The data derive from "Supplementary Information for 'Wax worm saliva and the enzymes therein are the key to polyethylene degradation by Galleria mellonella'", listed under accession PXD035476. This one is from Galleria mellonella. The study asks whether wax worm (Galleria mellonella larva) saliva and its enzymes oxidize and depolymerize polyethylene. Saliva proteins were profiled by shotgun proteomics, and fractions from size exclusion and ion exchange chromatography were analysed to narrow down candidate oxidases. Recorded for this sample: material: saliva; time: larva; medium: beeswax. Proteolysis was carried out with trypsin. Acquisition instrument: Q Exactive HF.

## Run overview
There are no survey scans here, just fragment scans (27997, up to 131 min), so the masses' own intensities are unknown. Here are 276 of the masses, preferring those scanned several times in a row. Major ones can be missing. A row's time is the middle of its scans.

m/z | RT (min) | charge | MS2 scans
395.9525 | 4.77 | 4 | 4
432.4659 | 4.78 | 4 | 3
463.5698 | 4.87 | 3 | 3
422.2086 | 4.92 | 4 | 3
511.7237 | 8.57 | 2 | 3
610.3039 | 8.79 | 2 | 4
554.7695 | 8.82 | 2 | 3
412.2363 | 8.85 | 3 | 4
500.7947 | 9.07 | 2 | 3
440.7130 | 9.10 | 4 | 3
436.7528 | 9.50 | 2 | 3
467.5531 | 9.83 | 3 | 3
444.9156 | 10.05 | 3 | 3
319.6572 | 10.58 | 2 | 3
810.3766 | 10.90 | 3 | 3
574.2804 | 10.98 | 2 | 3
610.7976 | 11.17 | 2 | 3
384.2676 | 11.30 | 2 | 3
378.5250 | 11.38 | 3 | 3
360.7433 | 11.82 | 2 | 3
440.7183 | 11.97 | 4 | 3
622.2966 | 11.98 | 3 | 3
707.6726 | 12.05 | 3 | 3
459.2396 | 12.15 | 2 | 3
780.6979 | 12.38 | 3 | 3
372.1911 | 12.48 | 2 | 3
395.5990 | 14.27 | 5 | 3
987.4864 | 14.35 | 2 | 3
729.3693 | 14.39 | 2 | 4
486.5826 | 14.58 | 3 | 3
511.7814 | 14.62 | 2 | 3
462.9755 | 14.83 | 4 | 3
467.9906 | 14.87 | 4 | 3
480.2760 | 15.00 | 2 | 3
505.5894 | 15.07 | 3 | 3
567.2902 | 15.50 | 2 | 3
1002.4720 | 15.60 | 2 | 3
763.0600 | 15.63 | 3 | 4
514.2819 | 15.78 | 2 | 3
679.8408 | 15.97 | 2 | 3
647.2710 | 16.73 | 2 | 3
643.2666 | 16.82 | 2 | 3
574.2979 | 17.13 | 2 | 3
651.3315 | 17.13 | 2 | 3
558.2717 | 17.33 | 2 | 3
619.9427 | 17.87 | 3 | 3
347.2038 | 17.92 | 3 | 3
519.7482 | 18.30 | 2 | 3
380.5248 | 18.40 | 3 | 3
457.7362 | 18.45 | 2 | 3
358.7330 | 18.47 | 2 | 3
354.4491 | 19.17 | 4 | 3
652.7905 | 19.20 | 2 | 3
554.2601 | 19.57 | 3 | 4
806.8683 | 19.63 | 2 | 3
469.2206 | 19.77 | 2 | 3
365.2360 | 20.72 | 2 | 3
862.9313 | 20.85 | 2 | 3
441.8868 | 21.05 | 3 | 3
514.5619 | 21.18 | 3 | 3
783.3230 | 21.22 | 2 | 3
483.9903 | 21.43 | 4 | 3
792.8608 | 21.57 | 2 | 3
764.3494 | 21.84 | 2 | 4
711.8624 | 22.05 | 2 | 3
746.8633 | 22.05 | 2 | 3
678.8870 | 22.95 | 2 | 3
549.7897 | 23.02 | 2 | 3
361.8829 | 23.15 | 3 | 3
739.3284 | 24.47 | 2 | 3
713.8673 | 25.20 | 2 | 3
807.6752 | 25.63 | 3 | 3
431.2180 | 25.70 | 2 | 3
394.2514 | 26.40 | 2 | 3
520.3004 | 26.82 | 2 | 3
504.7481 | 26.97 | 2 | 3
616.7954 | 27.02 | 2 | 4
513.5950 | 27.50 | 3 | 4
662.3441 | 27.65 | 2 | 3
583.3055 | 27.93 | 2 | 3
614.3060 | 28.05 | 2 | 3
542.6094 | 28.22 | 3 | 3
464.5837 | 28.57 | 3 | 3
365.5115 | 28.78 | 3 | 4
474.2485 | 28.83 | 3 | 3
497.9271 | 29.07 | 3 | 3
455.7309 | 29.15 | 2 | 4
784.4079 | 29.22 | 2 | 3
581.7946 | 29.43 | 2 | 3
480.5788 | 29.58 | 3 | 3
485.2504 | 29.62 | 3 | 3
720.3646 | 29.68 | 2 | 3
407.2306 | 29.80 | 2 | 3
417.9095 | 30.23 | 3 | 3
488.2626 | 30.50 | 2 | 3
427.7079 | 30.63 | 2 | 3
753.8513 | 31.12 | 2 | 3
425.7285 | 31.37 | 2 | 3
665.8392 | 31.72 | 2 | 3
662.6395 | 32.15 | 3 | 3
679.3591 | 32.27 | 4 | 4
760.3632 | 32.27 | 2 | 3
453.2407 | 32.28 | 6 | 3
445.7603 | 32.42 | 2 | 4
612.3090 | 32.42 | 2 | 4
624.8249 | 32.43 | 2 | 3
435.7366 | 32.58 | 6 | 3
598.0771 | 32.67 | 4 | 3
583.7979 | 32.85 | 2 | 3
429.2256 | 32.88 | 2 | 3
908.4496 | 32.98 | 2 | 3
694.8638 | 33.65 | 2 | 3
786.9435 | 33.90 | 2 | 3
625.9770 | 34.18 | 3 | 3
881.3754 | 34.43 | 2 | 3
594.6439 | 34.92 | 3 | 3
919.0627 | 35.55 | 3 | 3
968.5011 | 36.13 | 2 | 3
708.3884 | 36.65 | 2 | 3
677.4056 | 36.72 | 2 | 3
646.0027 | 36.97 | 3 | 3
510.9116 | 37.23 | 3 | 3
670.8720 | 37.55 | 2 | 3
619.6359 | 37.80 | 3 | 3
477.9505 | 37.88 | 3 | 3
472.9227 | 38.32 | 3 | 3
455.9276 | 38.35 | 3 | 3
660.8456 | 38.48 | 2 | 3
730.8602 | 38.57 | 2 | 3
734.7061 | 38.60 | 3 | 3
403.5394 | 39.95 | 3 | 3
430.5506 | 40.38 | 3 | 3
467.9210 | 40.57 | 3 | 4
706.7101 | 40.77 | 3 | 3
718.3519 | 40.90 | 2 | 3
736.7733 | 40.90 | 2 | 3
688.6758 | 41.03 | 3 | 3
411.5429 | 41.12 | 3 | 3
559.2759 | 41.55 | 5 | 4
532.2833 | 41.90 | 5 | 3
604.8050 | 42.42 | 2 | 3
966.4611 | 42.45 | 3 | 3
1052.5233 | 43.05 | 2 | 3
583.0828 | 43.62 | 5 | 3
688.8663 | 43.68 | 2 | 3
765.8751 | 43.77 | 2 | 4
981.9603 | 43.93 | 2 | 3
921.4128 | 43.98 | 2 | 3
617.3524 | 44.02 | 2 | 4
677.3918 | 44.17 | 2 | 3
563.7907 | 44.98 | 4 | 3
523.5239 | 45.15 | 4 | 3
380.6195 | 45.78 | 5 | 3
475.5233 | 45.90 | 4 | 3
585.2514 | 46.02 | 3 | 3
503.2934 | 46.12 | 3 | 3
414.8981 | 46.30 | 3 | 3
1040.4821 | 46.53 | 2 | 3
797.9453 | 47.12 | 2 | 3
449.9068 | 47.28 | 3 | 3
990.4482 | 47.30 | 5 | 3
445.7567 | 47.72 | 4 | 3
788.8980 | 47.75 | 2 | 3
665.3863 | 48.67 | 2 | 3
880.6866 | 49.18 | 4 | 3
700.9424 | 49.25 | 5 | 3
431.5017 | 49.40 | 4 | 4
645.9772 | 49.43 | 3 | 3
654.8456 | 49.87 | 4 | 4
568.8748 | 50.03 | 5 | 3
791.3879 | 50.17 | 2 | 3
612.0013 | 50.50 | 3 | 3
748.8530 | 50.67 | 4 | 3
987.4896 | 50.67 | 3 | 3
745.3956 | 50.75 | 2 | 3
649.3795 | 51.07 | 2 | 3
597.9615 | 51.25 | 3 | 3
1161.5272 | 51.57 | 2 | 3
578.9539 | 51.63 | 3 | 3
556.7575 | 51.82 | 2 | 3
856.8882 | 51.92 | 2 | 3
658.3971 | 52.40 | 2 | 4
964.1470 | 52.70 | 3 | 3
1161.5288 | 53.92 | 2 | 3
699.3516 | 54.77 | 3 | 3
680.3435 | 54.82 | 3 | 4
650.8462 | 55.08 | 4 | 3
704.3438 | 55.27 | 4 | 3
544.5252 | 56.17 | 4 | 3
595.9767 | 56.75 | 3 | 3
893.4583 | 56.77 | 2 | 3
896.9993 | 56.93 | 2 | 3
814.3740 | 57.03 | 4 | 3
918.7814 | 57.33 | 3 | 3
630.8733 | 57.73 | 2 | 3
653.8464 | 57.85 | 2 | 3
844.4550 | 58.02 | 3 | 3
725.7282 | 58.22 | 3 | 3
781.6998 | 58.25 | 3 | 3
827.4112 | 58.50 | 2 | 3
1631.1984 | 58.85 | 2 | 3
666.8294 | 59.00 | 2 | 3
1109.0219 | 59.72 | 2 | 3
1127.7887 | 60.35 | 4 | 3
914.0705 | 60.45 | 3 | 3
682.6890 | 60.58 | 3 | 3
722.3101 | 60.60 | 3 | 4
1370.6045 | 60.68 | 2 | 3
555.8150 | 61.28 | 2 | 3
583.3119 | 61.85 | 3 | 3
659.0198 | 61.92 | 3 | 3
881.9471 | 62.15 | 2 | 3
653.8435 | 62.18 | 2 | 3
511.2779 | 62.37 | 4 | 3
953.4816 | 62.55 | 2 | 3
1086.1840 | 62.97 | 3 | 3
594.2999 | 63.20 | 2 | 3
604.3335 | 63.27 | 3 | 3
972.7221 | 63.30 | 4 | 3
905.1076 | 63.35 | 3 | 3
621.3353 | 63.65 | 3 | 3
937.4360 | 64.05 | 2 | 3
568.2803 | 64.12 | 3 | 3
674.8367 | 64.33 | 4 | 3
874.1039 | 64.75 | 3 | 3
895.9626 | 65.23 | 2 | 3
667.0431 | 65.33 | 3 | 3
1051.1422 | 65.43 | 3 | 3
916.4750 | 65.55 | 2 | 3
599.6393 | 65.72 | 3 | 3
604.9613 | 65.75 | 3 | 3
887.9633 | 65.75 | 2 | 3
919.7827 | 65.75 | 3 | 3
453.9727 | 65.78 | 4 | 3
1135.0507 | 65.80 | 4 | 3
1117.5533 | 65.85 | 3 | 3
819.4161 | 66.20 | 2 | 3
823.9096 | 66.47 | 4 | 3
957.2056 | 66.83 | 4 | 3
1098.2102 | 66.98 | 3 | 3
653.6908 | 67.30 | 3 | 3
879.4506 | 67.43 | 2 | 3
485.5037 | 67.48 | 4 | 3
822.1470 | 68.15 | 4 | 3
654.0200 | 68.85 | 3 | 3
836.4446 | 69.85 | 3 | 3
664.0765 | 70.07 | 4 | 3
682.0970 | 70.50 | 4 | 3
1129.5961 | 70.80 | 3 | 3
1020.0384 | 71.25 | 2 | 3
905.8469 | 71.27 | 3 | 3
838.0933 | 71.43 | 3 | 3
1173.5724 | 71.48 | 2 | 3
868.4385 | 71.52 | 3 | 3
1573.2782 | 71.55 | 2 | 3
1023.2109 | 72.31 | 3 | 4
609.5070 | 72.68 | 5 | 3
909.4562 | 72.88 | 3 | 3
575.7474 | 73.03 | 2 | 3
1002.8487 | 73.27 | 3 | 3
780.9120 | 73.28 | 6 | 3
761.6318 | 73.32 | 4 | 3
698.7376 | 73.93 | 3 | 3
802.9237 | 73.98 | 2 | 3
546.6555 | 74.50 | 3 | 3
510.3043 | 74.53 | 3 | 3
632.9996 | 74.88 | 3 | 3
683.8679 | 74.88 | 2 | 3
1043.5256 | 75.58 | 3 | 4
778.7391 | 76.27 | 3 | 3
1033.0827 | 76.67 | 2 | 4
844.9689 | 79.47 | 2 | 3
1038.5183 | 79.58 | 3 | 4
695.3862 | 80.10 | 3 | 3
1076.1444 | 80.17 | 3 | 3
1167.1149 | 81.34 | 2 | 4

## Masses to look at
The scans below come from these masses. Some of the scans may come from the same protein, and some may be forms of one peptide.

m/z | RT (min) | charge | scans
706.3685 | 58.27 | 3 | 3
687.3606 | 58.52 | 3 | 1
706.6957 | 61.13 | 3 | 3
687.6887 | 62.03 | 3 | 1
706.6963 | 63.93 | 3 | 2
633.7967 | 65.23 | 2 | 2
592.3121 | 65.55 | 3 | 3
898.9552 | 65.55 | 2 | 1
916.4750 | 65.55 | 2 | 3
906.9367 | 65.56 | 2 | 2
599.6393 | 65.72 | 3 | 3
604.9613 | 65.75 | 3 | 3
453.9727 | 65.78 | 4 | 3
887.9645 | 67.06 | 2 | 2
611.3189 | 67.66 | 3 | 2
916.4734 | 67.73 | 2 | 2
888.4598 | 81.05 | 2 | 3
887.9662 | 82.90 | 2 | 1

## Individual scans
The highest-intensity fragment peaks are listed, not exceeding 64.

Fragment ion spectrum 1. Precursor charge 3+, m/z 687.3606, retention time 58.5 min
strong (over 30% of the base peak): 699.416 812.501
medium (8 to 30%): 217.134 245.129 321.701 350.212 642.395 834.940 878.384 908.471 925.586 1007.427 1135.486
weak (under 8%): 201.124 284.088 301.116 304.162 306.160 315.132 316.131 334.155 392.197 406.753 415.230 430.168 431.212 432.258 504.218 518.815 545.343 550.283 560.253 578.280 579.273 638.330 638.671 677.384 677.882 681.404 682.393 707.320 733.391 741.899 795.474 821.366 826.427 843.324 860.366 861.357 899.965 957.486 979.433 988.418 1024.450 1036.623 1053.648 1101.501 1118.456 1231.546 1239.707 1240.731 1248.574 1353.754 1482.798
Ion assignments: y_6 (699.416); y_7 (812.501); y_5 (642.395); a_2 (217.134); y_6²⁺ (350.212); b_2 (245.129); b_9 (1135.486); y_8 (925.586); b_8 (1007.427); y_5²⁺ (321.701); y_14²⁺ (834.940); y_15²⁺ (908.471); b_7 (878.384); int PFWE (560.253); y_9 (1053.648); y_13²⁺ (741.899); y_3 (432.258); b_5 (707.320); y_6-NH3 (682.393); b_3 (392.197); y_7²⁺ (406.753); b_4 (578.280); y_4 (545.343); b_10 (1248.574); y_2 (304.162); a_4 (550.283); b_7-NH3 (861.357); b_6 (821.366); int PFW (431.212); y_12²⁺+i (677.882); int FW-CO (306.160); y_13 (1482.798); y_13-NH3²⁺ (733.391); y_12²⁺ (677.384); int FW (334.155); y_12 (1353.754); y_14-NH3²⁺ (826.427); b_9-NH3 (1118.456); y_11 (1239.707); b_10-NH3 (1231.546); y_9-NH3 (1036.623); y_7-NH3 (795.474); y_15-NH3²⁺ (899.965); y_9-NH3²⁺ (518.815); int ENG (301.116); a_8 (979.433); int GEQ (315.132); int WE (316.131); y_3-NH3 (415.230); y_6-H2O (681.404)
Interpretation: FPFWENGEQLIGPLKER
Estimated probability: 95%
Other contenders: PFFWENGEQLIGPLKER [5%]
The order of two neighbouring residues is in doubt.

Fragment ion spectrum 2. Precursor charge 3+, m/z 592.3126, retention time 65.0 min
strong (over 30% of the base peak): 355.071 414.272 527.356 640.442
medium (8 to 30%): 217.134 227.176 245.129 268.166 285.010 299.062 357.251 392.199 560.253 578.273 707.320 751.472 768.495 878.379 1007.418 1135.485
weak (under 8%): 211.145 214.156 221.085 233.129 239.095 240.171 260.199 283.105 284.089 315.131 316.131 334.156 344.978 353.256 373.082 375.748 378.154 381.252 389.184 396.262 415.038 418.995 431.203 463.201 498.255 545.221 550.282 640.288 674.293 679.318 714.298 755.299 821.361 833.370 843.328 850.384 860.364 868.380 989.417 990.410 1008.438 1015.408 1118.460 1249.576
Relative to scan 1, this peptide measures about 285.14 Da lighter. Shared peaks include scan 1's b_2, b_3, b_4, b_5, b_6, b_7, b_8 and b_9. Shifted by that mass: that scan's y_4 to 260.199 (y_2 here), y_5 to 357.251 (y_3 here), y_6 to 414.272 (y_4 here), y_7 to 527.356 (y_5 here), y_8 to 640.442 (y_6 here).
Ion assignments: y_4 (414.272); y_5 (527.356); y_6 (640.442); y_3 (357.251); y_7-NH3 (751.472); b_2 (245.129); y_7 (768.495); int PFWE (560.253); int IGP (268.166); b_7 (878.379); a_2 (217.134); b_5 (707.320); b_4 (578.273); b_3 (392.199); b_8 (1007.418); int LI (227.176); b_9 (1135.485); b_7-H2O (860.364); a_4 (550.282); b_8-NH3 (990.410); y_2 (260.199); b_6 (821.361); int WE (316.131); b_8-H2O (989.417); int PL (211.145); int FW (334.156); y_4-H2O (396.262); int LIGP (381.252); a_7 (850.384); int FWE (463.201); int PFWEN (674.293); b_9-NH3 (1118.460); int GEQ (315.131)
Interpretation: FPFWENGEQLIGPLK
Estimated probability: 98%
Other contenders: -

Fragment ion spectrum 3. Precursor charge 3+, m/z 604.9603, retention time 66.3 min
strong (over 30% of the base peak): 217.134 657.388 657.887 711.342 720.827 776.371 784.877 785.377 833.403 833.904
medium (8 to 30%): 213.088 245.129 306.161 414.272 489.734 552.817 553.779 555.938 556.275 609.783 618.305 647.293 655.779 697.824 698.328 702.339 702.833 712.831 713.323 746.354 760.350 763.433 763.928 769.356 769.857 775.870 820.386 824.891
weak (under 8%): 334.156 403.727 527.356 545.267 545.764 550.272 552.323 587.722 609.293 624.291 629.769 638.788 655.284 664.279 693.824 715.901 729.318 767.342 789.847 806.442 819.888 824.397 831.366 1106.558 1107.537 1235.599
Ion assignments: none made
Interpretation: none found

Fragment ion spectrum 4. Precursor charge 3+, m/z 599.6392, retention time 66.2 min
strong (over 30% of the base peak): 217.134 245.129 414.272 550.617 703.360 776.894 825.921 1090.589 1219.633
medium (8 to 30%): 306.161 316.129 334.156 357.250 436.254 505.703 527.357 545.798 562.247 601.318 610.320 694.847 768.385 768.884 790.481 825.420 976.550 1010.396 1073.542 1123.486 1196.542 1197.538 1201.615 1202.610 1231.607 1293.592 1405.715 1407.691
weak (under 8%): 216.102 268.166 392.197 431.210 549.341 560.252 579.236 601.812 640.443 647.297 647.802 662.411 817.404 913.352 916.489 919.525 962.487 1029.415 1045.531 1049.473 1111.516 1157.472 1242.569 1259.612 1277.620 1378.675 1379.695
Relative to scan 2, the neutral mass is about 21.98 Da heavier. Shared peaks include that scan's b_2, b_3, y_3, y_4, y_5 and y_6. Shifted by that mass: that scan's b_8 to 1029.415, b_9 to 1157.472.
Ion assignments: a_2 (217.134); y_13²⁺ (776.894); y_12²⁺ (703.360); y_11 (1219.633); b_2 (245.129); y_4 (414.272); y_10 (1090.589); y_14³⁺ (550.617); y_14²⁺+i (825.921); y_14²⁺ (825.420); int FW-CO (306.161); int FW (334.156); y_9 (976.550); y_11²⁺ (610.320); y_12 (1405.715); y_12-NH3²⁺ (694.847); y_5 (527.357); y_3 (357.250); y_11-NH3 (1202.610); y_10²⁺ (545.798); y_13-NH3²⁺+i (768.884); int WE (316.129); y_13-NH3²⁺ (768.385); y_11-H2O²⁺ (601.318); y_11-H2O (1201.615); int PFWE (560.252); int PFW (431.210); y_6 (640.443); y_11-NH3²⁺ (601.812); int IGP (268.166); b_9 (1157.472); y_8 (919.525); b_8 (1029.415); b_3 (392.197)
Interpretation: FPFWENGEQLIGPLK plus a sodium ion in place of a proton (+21.982 Da), site not determined
Estimated probability: 90%
Other contenders: -

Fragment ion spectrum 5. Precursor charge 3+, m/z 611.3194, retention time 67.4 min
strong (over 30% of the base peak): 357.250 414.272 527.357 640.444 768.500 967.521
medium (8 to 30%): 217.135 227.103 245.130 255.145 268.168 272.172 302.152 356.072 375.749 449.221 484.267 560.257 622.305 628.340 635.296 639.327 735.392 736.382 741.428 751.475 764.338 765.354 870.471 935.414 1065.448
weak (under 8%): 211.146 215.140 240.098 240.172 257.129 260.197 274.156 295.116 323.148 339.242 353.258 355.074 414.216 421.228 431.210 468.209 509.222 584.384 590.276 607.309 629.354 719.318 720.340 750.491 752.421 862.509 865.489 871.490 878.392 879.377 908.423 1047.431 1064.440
Compared with scan 2, this peptide measures about 57.02 Da heavier. Shared peaks include that scan's y_2, y_3, y_4, y_5, y_6 and y_7. Shifted by that mass: that scan's b_2 to 302.152, b_3 to 449.221, b_4 to 635.296, b_5 to 764.338, b_6 to 878.392.
Ion assignments: y_4 (414.272); y_5 (527.357); y_6 (640.444); y_3 (357.250); y_7 (768.500); b_5 (764.338); y_7-NH3 (751.475); b_4 (635.296); b_7 (935.414); int IGP (268.168); b_3 (449.221); int PF-CO (217.135); int PF (245.130); b_2 (302.152); a_2 (274.156); b_8-NH3 (1047.431); int PL (211.146); b_6 (878.392); b_8 (1064.440); y_2 (260.197); a_3 (421.228); y_3-H2O (339.242); b_3-H2O (431.210)
Interpretation: (+57.02)-FPFWENGEQLIGPLK
Estimated probability: 70%
Other contenders: -

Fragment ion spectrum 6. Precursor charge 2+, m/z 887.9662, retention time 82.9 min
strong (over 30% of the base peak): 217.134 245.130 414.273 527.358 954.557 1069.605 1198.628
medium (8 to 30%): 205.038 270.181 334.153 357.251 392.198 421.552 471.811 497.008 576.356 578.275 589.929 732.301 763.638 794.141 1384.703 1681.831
Same neutral mass as scan 2, at another charge, but 18 min later. The peaks in common include that scan's b_2, b_3, b_4, y_3, y_4 and y_5.
Ion assignments: y_4 (414.273); b_2 (245.130); a_2 (217.134); y_5 (527.358); y_9 (954.557); b_3 (392.198); b_4 (578.275); y_3 (357.251)
Interpretation: FPFWENGEQLIGPLK
Estimated probability: 99%
Other contenders: -

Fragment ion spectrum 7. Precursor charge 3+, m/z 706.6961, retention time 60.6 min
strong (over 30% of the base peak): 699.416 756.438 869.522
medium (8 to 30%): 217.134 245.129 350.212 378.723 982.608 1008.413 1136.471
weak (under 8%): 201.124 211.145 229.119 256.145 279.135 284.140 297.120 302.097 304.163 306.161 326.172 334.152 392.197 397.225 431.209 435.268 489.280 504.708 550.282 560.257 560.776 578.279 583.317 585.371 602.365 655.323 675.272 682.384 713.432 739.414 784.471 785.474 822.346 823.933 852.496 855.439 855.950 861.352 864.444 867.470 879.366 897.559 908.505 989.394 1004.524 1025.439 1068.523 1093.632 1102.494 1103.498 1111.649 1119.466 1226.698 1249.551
Ion assignments: none made
Interpretation: no confident match

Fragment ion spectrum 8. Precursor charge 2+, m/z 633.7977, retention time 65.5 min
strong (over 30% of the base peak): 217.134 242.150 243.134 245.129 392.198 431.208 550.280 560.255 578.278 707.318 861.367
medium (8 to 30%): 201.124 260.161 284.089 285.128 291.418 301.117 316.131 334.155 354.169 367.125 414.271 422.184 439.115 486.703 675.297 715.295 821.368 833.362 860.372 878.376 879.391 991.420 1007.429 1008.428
Relative to scan 2, this peptide measures about 508.34 Da lighter. Shared peaks include that scan's b_2, b_3, b_4, b_5, b_6 and b_8. Shifted by that mass: scan 2's y_7 to 260.161 (y_2 here).
Ion assignments: y_2-NH3 (243.134); y_2-H2O (242.150); b_2 (245.129); a_2 (217.134); b_3 (392.198); int PFWE (560.255); b_5 (707.318); b_4 (578.278); int PFW (431.208); b_7-NH3 (861.367); a_4 (550.280); int WE (316.131); b_8+i (1008.428); b_8 (1007.429); b_6 (821.368); y_2 (260.161); b_7-H2O (860.372); int FW (334.155); int ENG (301.117)
Interpretation: FPFWENGEQL
Estimated probability: 99%
Other contenders: -

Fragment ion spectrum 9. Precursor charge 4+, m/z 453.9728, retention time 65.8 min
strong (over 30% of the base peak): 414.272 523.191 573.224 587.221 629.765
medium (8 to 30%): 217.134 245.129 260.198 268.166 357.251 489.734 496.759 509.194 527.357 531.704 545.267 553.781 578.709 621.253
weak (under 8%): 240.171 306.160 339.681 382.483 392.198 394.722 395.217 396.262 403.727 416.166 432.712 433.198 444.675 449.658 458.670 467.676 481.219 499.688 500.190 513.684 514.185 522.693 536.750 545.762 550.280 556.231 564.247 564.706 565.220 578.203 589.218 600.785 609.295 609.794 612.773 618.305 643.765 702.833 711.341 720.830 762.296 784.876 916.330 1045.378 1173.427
Ion assignments: none made
Interpretation: unknown

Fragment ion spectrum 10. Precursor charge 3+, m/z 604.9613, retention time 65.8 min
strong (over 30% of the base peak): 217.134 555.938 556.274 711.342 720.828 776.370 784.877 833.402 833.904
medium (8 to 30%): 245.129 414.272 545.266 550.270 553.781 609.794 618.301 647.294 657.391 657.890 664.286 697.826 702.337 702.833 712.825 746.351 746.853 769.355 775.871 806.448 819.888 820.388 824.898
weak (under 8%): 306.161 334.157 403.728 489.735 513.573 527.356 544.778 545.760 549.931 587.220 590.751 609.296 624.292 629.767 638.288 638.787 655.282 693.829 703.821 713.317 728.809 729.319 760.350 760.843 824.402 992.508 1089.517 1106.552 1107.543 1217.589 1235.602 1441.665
Ion assignments: none made
Interpretation: not identified

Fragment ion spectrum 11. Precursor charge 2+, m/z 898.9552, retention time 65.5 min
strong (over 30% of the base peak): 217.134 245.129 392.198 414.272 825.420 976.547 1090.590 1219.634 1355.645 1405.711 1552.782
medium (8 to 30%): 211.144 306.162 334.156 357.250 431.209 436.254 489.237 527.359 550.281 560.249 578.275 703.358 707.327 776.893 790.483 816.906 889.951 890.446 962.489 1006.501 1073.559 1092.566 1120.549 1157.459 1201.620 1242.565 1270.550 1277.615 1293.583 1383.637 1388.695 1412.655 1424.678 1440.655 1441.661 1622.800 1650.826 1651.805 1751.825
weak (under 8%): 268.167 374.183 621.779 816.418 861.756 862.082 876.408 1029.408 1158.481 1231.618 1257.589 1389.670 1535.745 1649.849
The same neutral mass as scan 4, at another charge. Recurring here: scan 4's y_5, y_9, y_10, y_11, y_12, y_12²⁺, y_13²⁺ and y_14²⁺.
Ion assignments: y_12 (1405.711); y_11 (1219.634); y_14²⁺ (825.420); b_2 (245.129); y_13 (1552.782); a_2 (217.134); y_10 (1090.590); y_4 (414.272); a_11 (1355.645); b_3 (392.198); y_9 (976.547); prec-NH3²⁺ (890.446); b_11 (1383.637); y_13²⁺ (776.893); b_12+i (1441.661); y_3 (357.250); b_12 (1440.655); y_12²⁺ (703.358); a_10 (1242.565); b_10 (1270.550); a_4 (550.281); y_10-NH3 (1073.559); y_14-NH3²⁺ (816.906); y_11-H2O (1201.620); int PFWE (560.249); int PFW (431.209); y_12-NH3 (1388.695); b_4 (578.275); int PL (211.144); prec-H2O²⁺ (889.951); int FW (334.156); y_5 (527.359); b_9 (1157.459); b_5 (707.327); a_12 (1412.655); int FW-CO (306.162); y_13-NH3 (1535.745); int IGP (268.167); b_8 (1029.408); b_3-H2O (374.183); y_14-H2O²⁺ (816.418)
Interpretation: FPFWENGEQLIGPLK plus a sodium ion in place of a proton (+21.982 Da), site not determined
Estimated probability: 90%
Other contenders: -

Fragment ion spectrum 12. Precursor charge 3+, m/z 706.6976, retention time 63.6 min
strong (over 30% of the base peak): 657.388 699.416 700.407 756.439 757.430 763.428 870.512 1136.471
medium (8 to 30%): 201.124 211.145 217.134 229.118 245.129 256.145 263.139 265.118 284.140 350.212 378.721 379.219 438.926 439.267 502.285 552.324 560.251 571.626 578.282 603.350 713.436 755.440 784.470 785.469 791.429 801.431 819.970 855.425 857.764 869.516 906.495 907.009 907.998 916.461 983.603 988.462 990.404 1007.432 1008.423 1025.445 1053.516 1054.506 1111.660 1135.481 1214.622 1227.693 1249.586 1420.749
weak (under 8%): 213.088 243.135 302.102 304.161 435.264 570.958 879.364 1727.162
Relative to scan 1, this peptide measures about 58.01 Da heavier. The peaks in common include that scan's b_2, b_4, b_8, b_9 and y_2. Moved by the same mass, divided by the ion's charge: that scan's y_4 to 603.350, y_5 to 700.407, y_6 to 757.430, y_6²⁺ to 379.219, y_7 to 870.512.
Ion assignments: y_6 (757.430); y_7 (870.512); y_5 (700.407); y_14-NH3²⁺ (855.425); b_2 (245.129); b_9 (1135.481); b_8-NH3 (990.404); y_6²⁺ (379.219); a_2 (217.134); y_4 (603.350); y_9 (1111.660); b_4 (578.282); b_8 (1007.432); y_8 (983.603); y_2 (304.161)
Interpretation: FPFWENGEQLIGPLK(+58.01)ER
Estimated probability: 70%
Other contenders: -

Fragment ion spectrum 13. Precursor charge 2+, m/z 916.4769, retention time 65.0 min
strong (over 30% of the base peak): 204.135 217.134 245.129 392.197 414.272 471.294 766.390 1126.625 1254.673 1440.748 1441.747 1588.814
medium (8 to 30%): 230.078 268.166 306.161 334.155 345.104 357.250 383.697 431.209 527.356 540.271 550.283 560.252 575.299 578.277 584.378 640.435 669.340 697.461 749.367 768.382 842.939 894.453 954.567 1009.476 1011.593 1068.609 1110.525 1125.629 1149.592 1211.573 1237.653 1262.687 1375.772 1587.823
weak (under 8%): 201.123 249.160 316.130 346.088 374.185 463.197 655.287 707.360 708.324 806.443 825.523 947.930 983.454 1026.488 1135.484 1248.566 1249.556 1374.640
Ion assignments: none made
Interpretation: unknown

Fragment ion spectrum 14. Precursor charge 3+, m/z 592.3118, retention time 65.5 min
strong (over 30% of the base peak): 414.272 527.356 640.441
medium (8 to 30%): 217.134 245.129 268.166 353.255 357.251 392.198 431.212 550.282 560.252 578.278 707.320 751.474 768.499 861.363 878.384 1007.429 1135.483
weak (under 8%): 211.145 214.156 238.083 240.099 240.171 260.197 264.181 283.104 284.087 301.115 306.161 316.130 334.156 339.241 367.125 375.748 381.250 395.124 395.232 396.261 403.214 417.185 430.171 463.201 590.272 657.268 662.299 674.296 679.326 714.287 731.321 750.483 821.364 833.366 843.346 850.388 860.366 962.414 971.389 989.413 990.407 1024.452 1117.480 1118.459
The same precursor as scan 2. Shared peaks include scan 2's b_8, b_9, y_2, y_3, y_4, y_5, y_6 and y_7.
Ion assignments: y_4 (414.272); y_5 (527.356); y_6 (640.441); y_3 (357.251); y_7-NH3 (751.474); y_7 (768.499); b_2 (245.129); int IGP (268.166); int PFWE (560.252); b_5 (707.320); a_2 (217.134); b_7 (878.384); b_8 (1007.429); b_4 (578.278); b_3 (392.198); b_9 (1135.483); a_4 (550.282); int PFW (431.212); b_7-NH3 (861.363); b_8-NH3 (990.407); b_6 (821.364); int FW (334.156); y_2 (260.197); int WE (316.130); b_9-NH3 (1118.459); int PL (211.145); int LIGP (381.250); int FW-CO (306.161); int ENG-H2O (283.104); a_5 (679.326); int FWE (463.201); b_8-H2O (989.413); int ENG (301.115); a_7 (850.388); y_4-H2O (396.261); int PFWEN (674.296); int PFWENG (731.321); b_9-H2O (1117.480); y_3-H2O (339.241); y_5²⁺ (264.181); int WEN (430.171)
Interpretation: FPFWENGEQLIGPLK
Estimated probability: 98%
Other contenders: -

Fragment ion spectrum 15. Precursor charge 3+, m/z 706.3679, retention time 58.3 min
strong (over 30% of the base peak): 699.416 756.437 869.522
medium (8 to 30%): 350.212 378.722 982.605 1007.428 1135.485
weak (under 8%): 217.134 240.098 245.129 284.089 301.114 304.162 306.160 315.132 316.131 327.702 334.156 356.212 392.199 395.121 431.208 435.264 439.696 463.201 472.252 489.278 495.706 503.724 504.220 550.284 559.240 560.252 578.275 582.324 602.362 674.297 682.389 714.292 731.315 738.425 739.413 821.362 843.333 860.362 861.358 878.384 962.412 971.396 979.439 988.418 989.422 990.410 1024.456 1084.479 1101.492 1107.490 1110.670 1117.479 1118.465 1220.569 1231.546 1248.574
Compared with scan 1, this peptide measures about 57.02 Da heavier. Shared peaks include scan 1's b_3, b_4, b_6, b_7, b_8, b_9, b_10 and y_2. Shifted by that mass, divided by the ion's charge: scan 1's y_3 to 489.278, y_4 to 602.362, y_5 to 699.416, y_5²⁺ to 350.212, y_6 to 756.437.
Ion assignments: y_6 (756.437); y_7 (869.522); y_5 (699.416); y_6²⁺ (378.722); b_9 (1135.485); b_8 (1007.428); y_5²⁺ (350.212); y_8 (982.605); y_4 (602.362); y_3 (489.278); a_2 (217.134); b_7 (878.384); b_2 (245.129); int PFWE (560.252); b_4 (578.275); y_6-NH3 (739.413); b_10 (1248.574); b_7-NH3 (861.358); b_8-H2O (989.422); b_6 (821.362); y_7²⁺ (435.264); y_2 (304.162); int PFW (431.208); b_3 (392.199); y_9 (1110.670); b_9-NH3 (1118.465); a_4 (550.284); b_9-H2O (1117.479); b_10-NH3 (1231.546); int PFWEN (674.297); a_9 (1107.490); y_3-NH3 (472.252); int PFWENG (731.315); int ENG (301.114); int FW (334.156); int FW-CO (306.160); a_10 (1220.569); int GEQ (315.132); y_6-H2O (738.425); int WE (316.131); y_5-NH3 (682.389); int FWE (463.201)
Interpretation: FPFWENGEQLIGPLK(+57.02)ER
Estimated probability: 80%
Other contenders: -

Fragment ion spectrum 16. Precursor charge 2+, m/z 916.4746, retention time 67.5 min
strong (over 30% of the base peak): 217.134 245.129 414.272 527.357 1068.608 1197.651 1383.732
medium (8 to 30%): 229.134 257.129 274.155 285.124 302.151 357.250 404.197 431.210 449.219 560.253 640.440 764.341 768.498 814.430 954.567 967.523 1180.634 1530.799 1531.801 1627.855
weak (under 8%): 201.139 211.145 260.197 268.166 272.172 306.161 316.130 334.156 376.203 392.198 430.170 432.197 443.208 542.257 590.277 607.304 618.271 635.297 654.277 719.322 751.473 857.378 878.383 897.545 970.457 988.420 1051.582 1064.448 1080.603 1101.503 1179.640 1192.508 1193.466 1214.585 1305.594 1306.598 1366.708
Relative to scan 6, the neutral mass is about 57.02 Da heavier. The peaks in common include that scan's y_3, y_4, y_5 and y_9. Shifted by that mass: that scan's b_2 to 302.151, b_3 to 449.219, b_4 to 635.297.
Ion assignments: y_4 (414.272); y_11 (1197.651); y_10 (1068.608); y_12 (1383.732); int PF-CO (217.134); int PF (245.129); y_5 (527.357); y_13+i (1531.801); y_13 (1530.799); y_9 (954.567); b_2 (302.151); y_3 (357.250); a_2 (274.155); y_6 (640.440); b_3 (449.219); y_14 (1627.855); int PFWE (560.253); y_14²⁺ (814.430); y_7 (768.498); b_3-H2O (431.210); b_5 (764.341); y_11-NH3 (1180.634); a_4 (607.304); int IGP (268.166); b_4 (635.297); y_11-H2O (1179.640); y_7-NH3 (751.473); y_8 (897.545); b_9 (1192.508); int FW-CO (306.161); int FW (334.156); int WE (316.130); y_10-NH3 (1051.582); b_8 (1064.448); y_12-NH3 (1366.708); int PL (211.145); b_6 (878.383); y_2 (260.197); int WEN (430.170); b_10+i (1306.598); b_10 (1305.594)
Interpretation: (+57.02)-FPFWENGEQLIGPLK
Estimated probability: 50%
Other contenders: -

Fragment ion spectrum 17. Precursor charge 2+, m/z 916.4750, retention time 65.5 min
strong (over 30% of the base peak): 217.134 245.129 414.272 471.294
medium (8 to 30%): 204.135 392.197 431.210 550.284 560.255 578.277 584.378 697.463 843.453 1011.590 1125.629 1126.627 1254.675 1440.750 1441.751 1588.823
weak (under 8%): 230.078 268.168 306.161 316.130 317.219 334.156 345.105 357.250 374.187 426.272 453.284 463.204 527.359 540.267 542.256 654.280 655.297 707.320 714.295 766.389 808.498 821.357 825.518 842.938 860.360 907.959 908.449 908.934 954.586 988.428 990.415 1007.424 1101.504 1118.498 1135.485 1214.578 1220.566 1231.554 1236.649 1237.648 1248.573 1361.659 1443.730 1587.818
Ion assignments: none made
Interpretation: unassigned

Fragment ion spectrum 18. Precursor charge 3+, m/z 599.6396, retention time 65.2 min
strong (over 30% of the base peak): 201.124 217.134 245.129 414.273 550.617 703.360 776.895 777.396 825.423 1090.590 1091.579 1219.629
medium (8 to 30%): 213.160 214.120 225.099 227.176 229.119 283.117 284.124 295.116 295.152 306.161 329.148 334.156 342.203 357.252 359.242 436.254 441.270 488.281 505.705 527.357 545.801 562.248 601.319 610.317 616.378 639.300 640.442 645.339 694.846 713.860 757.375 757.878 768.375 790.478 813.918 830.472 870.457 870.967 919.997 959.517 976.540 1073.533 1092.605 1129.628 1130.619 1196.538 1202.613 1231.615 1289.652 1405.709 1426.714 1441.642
The same neutral mass as scan 11, in a different charge state and at about the same time. Recurring here: scan 11's y_5, y_9, y_10, y_11, y_12, y_12²⁺, y_13²⁺ and y_14²⁺.
Ion assignments: a_2 (217.134); y_13²⁺+i (777.396); y_12²⁺ (703.360); y_13²⁺ (776.895); b_2 (245.129); y_11 (1219.629); y_4 (414.273); y_14³⁺ (550.617); y_10 (1090.590); y_14²⁺ (825.423); y_11²⁺ (610.317); y_12-NH3²⁺ (694.846); y_9 (976.540); y_12 (1405.709); int FW-CO (306.161); int FW (334.156); y_9-NH3 (959.517); y_3 (357.252); y_5 (527.357); y_11-NH3 (1202.613); y_10²⁺ (545.801); int LI (227.176); y_6 (640.442); y_11-H2O²⁺ (601.319); y_13-NH3²⁺ (768.375)
Interpretation: FPFWENGEQLIGPLK plus a sodium ion in place of a proton (+21.982 Da), site not determined
Estimated probability: 90%
Other contenders: -

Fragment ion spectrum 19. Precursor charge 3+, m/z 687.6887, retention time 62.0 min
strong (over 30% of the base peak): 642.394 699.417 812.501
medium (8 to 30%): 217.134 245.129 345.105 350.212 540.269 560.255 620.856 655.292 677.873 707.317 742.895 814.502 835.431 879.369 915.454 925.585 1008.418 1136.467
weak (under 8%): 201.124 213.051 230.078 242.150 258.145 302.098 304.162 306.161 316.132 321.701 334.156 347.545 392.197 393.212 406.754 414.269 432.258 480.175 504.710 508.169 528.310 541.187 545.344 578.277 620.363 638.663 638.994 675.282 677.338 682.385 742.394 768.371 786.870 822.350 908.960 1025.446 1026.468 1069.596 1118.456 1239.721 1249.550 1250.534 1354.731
Compared with scan 1, this peptide measures about 0.98 Da heavier. Shared peaks include scan 1's y_5, y_5²⁺, y_6, y_6²⁺, y_7, y_7²⁺, y_8 and y_11. Moved by the same mass: scan 1's b_6 to 822.350, b_7 to 879.369, b_8 to 1008.418, b_9 to 1136.467, b_10 to 1249.550.
Ion assignments: y_6 (699.417); y_7 (812.501); y_5 (642.394); a_2 (217.134); y_6²⁺ (350.212); b_2 (245.129); b_9 (1136.467); b_8 (1008.418); y_14²⁺ (835.431); y_8 (925.585); y_12²⁺ (677.873); b_5 (707.317); y_13²⁺+i (742.895); int PFWE (560.255); b_7 (879.369); y_5²⁺ (321.701); y_6-NH3 (682.385); b_3 (392.197); y_11²⁺ (620.363); y_15²⁺ (908.960); y_2 (304.162); y_3 (432.258); y_12 (1354.731); y_16³⁺+i (638.994); y_4 (545.344); y_13²⁺ (742.394); int FW (334.156); y_7²⁺ (406.754); b_6 (822.350); y_16³⁺ (638.663); int FW-CO (306.161); int EN(+0.98)G (302.098); b_4 (578.277); int KE (258.145); b_10 (1249.550); int PFWEN(+0.98) (675.282); y_11 (1239.721); b_9-H2O (1118.456); int WE (316.132); int QL (242.150); y_4-NH3 (528.310)
Interpretation: FPFWEN(+0.98)GEQLIGPLKER
Estimated probability: 95%
Other contenders: -

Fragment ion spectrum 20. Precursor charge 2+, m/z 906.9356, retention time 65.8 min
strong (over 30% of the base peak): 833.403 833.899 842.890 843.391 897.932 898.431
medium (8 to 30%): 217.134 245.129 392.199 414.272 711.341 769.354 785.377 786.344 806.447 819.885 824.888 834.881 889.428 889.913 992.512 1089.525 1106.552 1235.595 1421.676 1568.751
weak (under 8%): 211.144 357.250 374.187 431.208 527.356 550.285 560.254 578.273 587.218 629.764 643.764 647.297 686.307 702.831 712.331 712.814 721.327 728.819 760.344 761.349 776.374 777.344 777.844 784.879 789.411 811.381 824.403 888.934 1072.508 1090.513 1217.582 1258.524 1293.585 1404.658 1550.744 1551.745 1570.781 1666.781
Against scan 6, this peptide measures about 37.94 Da heavier. The peaks in common include scan 6's b_2, b_3, b_4, y_3, y_4 and y_5. Moved by the same mass: scan 6's y_9 to 992.512.
Ion assignments: prec-NH3²⁺ (898.431); y_14²⁺+i (833.899); y_14²⁺ (833.403); prec-H2O²⁺ (897.932); a_2 (217.134); b_2 (245.129); y_4 (414.272); y_14-NH3²⁺ (824.888); y_10 (1106.552); y_12 (1421.676); y_13 (1568.751); b_3 (392.199); y_12²⁺ (711.341); y_11 (1235.595); y_10-NH3 (1089.525); y_9 (992.512); y_13²⁺+i (785.377); y_14-H2O²⁺ (824.403); y_5 (527.356); y_11-H2O (1217.582); y_13-H2O+i (1551.745); b_3-H2O (374.187); y_13²⁺ (784.879); b_4 (578.273); int PFWE (560.254); y_12-NH3 (1404.658); int PFW (431.208); y_13-H2O (1550.744); a_4 (550.285); y_3 (357.250); int PL (211.144); y_12-NH3²⁺ (702.831)
Interpretation: FPFWENGEQLIGPLK and a calcium ion in place of two protons (+37.947 Da), position not fixed by the fragments
Estimated probability: 90%
Other contenders: -

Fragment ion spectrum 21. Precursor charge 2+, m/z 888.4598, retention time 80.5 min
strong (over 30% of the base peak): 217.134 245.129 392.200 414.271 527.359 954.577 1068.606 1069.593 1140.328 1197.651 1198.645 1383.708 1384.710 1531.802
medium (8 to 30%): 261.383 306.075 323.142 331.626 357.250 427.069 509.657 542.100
Compared with scan 6, this peptide measures about 0.99 Da heavier. Shared peaks include that scan's b_2, b_3, y_3, y_4, y_5 and y_9.
Ion assignments: y_4 (414.271); a_2 (217.134); y_10 (1069.593); b_2 (245.129); y_12 (1384.710); y_9 (954.577); y_11 (1198.645); y_13 (1531.802); y_5 (527.359); b_3 (392.200); y_3 (357.250)
Interpretation: FPFWEN(+0.98)GEQLIGPLK
Estimated probability: 95%
Other contenders: -

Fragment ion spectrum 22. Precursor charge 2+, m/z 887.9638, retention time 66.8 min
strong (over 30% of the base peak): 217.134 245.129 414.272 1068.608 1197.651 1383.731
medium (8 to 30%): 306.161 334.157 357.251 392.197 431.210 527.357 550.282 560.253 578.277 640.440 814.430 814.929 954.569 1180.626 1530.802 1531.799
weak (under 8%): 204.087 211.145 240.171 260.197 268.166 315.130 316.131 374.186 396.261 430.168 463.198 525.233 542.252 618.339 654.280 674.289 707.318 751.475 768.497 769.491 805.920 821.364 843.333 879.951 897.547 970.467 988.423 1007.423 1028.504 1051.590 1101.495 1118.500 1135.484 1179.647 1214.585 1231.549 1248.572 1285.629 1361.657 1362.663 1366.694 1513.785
Same neutral mass as scan 14, in a different charge state. The peaks in common include that scan's b_8, b_9, y_2, y_3, y_4, y_5, y_6 and y_7.
Ion assignments: y_4 (414.272); b_2 (245.129); a_2 (217.134); y_11 (1197.651); y_12 (1383.731); y_10 (1068.608); y_5 (527.357); y_13+i (1531.799); y_3 (357.251); y_13 (1530.802); b_3 (392.197); y_9 (954.569); y_14²⁺+i (814.929); y_14²⁺ (814.430); int PFWE (560.253); y_6 (640.440); int PFW (431.210); a_4 (550.282); b_4 (578.277); int FW (334.157); int FW-CO (306.161); y_11-NH3 (1180.626); b_5 (707.318); y_7 (768.497); int IGP (268.166); int WE (316.131); b_10 (1248.572); y_8 (897.547); y_11-H2O (1179.647); b_9 (1135.484); b_8 (1007.423); y_10-NH3 (1051.590); y_12-NH3 (1366.694); int FWE (463.198); int PL (211.145); y_2 (260.197); y_7-NH3 (751.475); b_3-H2O (374.186); b_6 (821.364); b_11+i (1362.663); y_4-H2O (396.261); b_11 (1361.657); int GEQ (315.130); y_13-NH3 (1513.785); b_10-NH3 (1231.549); y_14-NH3²⁺ (805.920)
Interpretation: FPFWENGEQLIGPLK
Estimated probability: 99%
Other contenders: -

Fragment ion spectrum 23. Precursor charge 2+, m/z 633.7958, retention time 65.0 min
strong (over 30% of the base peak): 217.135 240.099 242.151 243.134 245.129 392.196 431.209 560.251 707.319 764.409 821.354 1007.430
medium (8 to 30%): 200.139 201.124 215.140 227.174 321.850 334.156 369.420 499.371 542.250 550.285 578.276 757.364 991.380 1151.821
Same precursor as scan 8. Recurring here: scan 8's b_2, b_3, b_4, b_5, b_6 and b_8.
Ion assignments: y_2-H2O (242.151); b_2 (245.129); y_2-NH3 (243.134); a_2 (217.135); int PFWE (560.251); int PFW (431.209); b_3 (392.196); b_5 (707.319); b_8 (1007.430); b_6 (821.354); a_4 (550.285); int FW (334.156); b_4 (578.276); y_5-H2O (542.250)
Interpretation: FPFWENGEQL
Estimated probability: 98%
Other contenders: -

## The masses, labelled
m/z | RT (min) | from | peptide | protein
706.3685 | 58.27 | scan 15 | FPFWENGEQLIGPLK(+57.02)ER (uncertain) | LOC113516268, if the peptide is right
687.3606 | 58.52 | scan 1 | FPFWENGEQLIGPLKER | LOC113516268
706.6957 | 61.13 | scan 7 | unlabelled | -
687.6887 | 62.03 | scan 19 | FPFWEN(+0.98)GEQLIGPLKER | LOC113516268
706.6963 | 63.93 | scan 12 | FPFWENGEQLIGPLK(+58.01)ER (uncertain) | LOC113516268, if the peptide is right
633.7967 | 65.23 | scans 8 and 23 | FPFWENGEQL | LOC113516268
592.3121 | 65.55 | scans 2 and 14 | FPFWENGEQLIGPLK | LOC113516268
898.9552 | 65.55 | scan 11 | FPFWENGEQLIGPLK and a sodium ion in place of a proton (+21.982 Da), position not fixed by the fragments | LOC113516268
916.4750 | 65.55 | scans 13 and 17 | unlabelled | -
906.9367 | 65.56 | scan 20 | FPFWENGEQLIGPLK + a calcium ion in place of two protons (+37.947 Da) (site open) | LOC113516268
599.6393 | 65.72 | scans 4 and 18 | FPFWENGEQLIGPLK, carrying a sodium ion in place of a proton (+21.982 Da) at an undetermined site | LOC113516268
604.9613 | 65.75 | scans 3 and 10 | unlabelled | -
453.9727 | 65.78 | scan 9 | unlabelled | -
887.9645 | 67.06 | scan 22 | FPFWENGEQLIGPLK | LOC113516268
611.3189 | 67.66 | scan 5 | (+57.02)-FPFWENGEQLIGPLK (uncertain) | LOC113516268, if the peptide is right
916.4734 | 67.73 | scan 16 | (+57.02)-FPFWENGEQLIGPLK (uncertain) | LOC113516268, if the peptide is right
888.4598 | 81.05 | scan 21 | FPFWEN(+0.98)GEQLIGPLK | LOC113516268
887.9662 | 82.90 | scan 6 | FPFWENGEQLIGPLK | LOC113516268

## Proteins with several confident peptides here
- Scans 1, 2, 4, 6, 8, 11, 14, 18, 19, 20, 21, 22 and 23: 3 peptides of Arylphorin (LOC113516268, Q24995). These scans cover residues 245-261 of its 702 residues. Scans 5, 12, 15 and 16 may belong here too.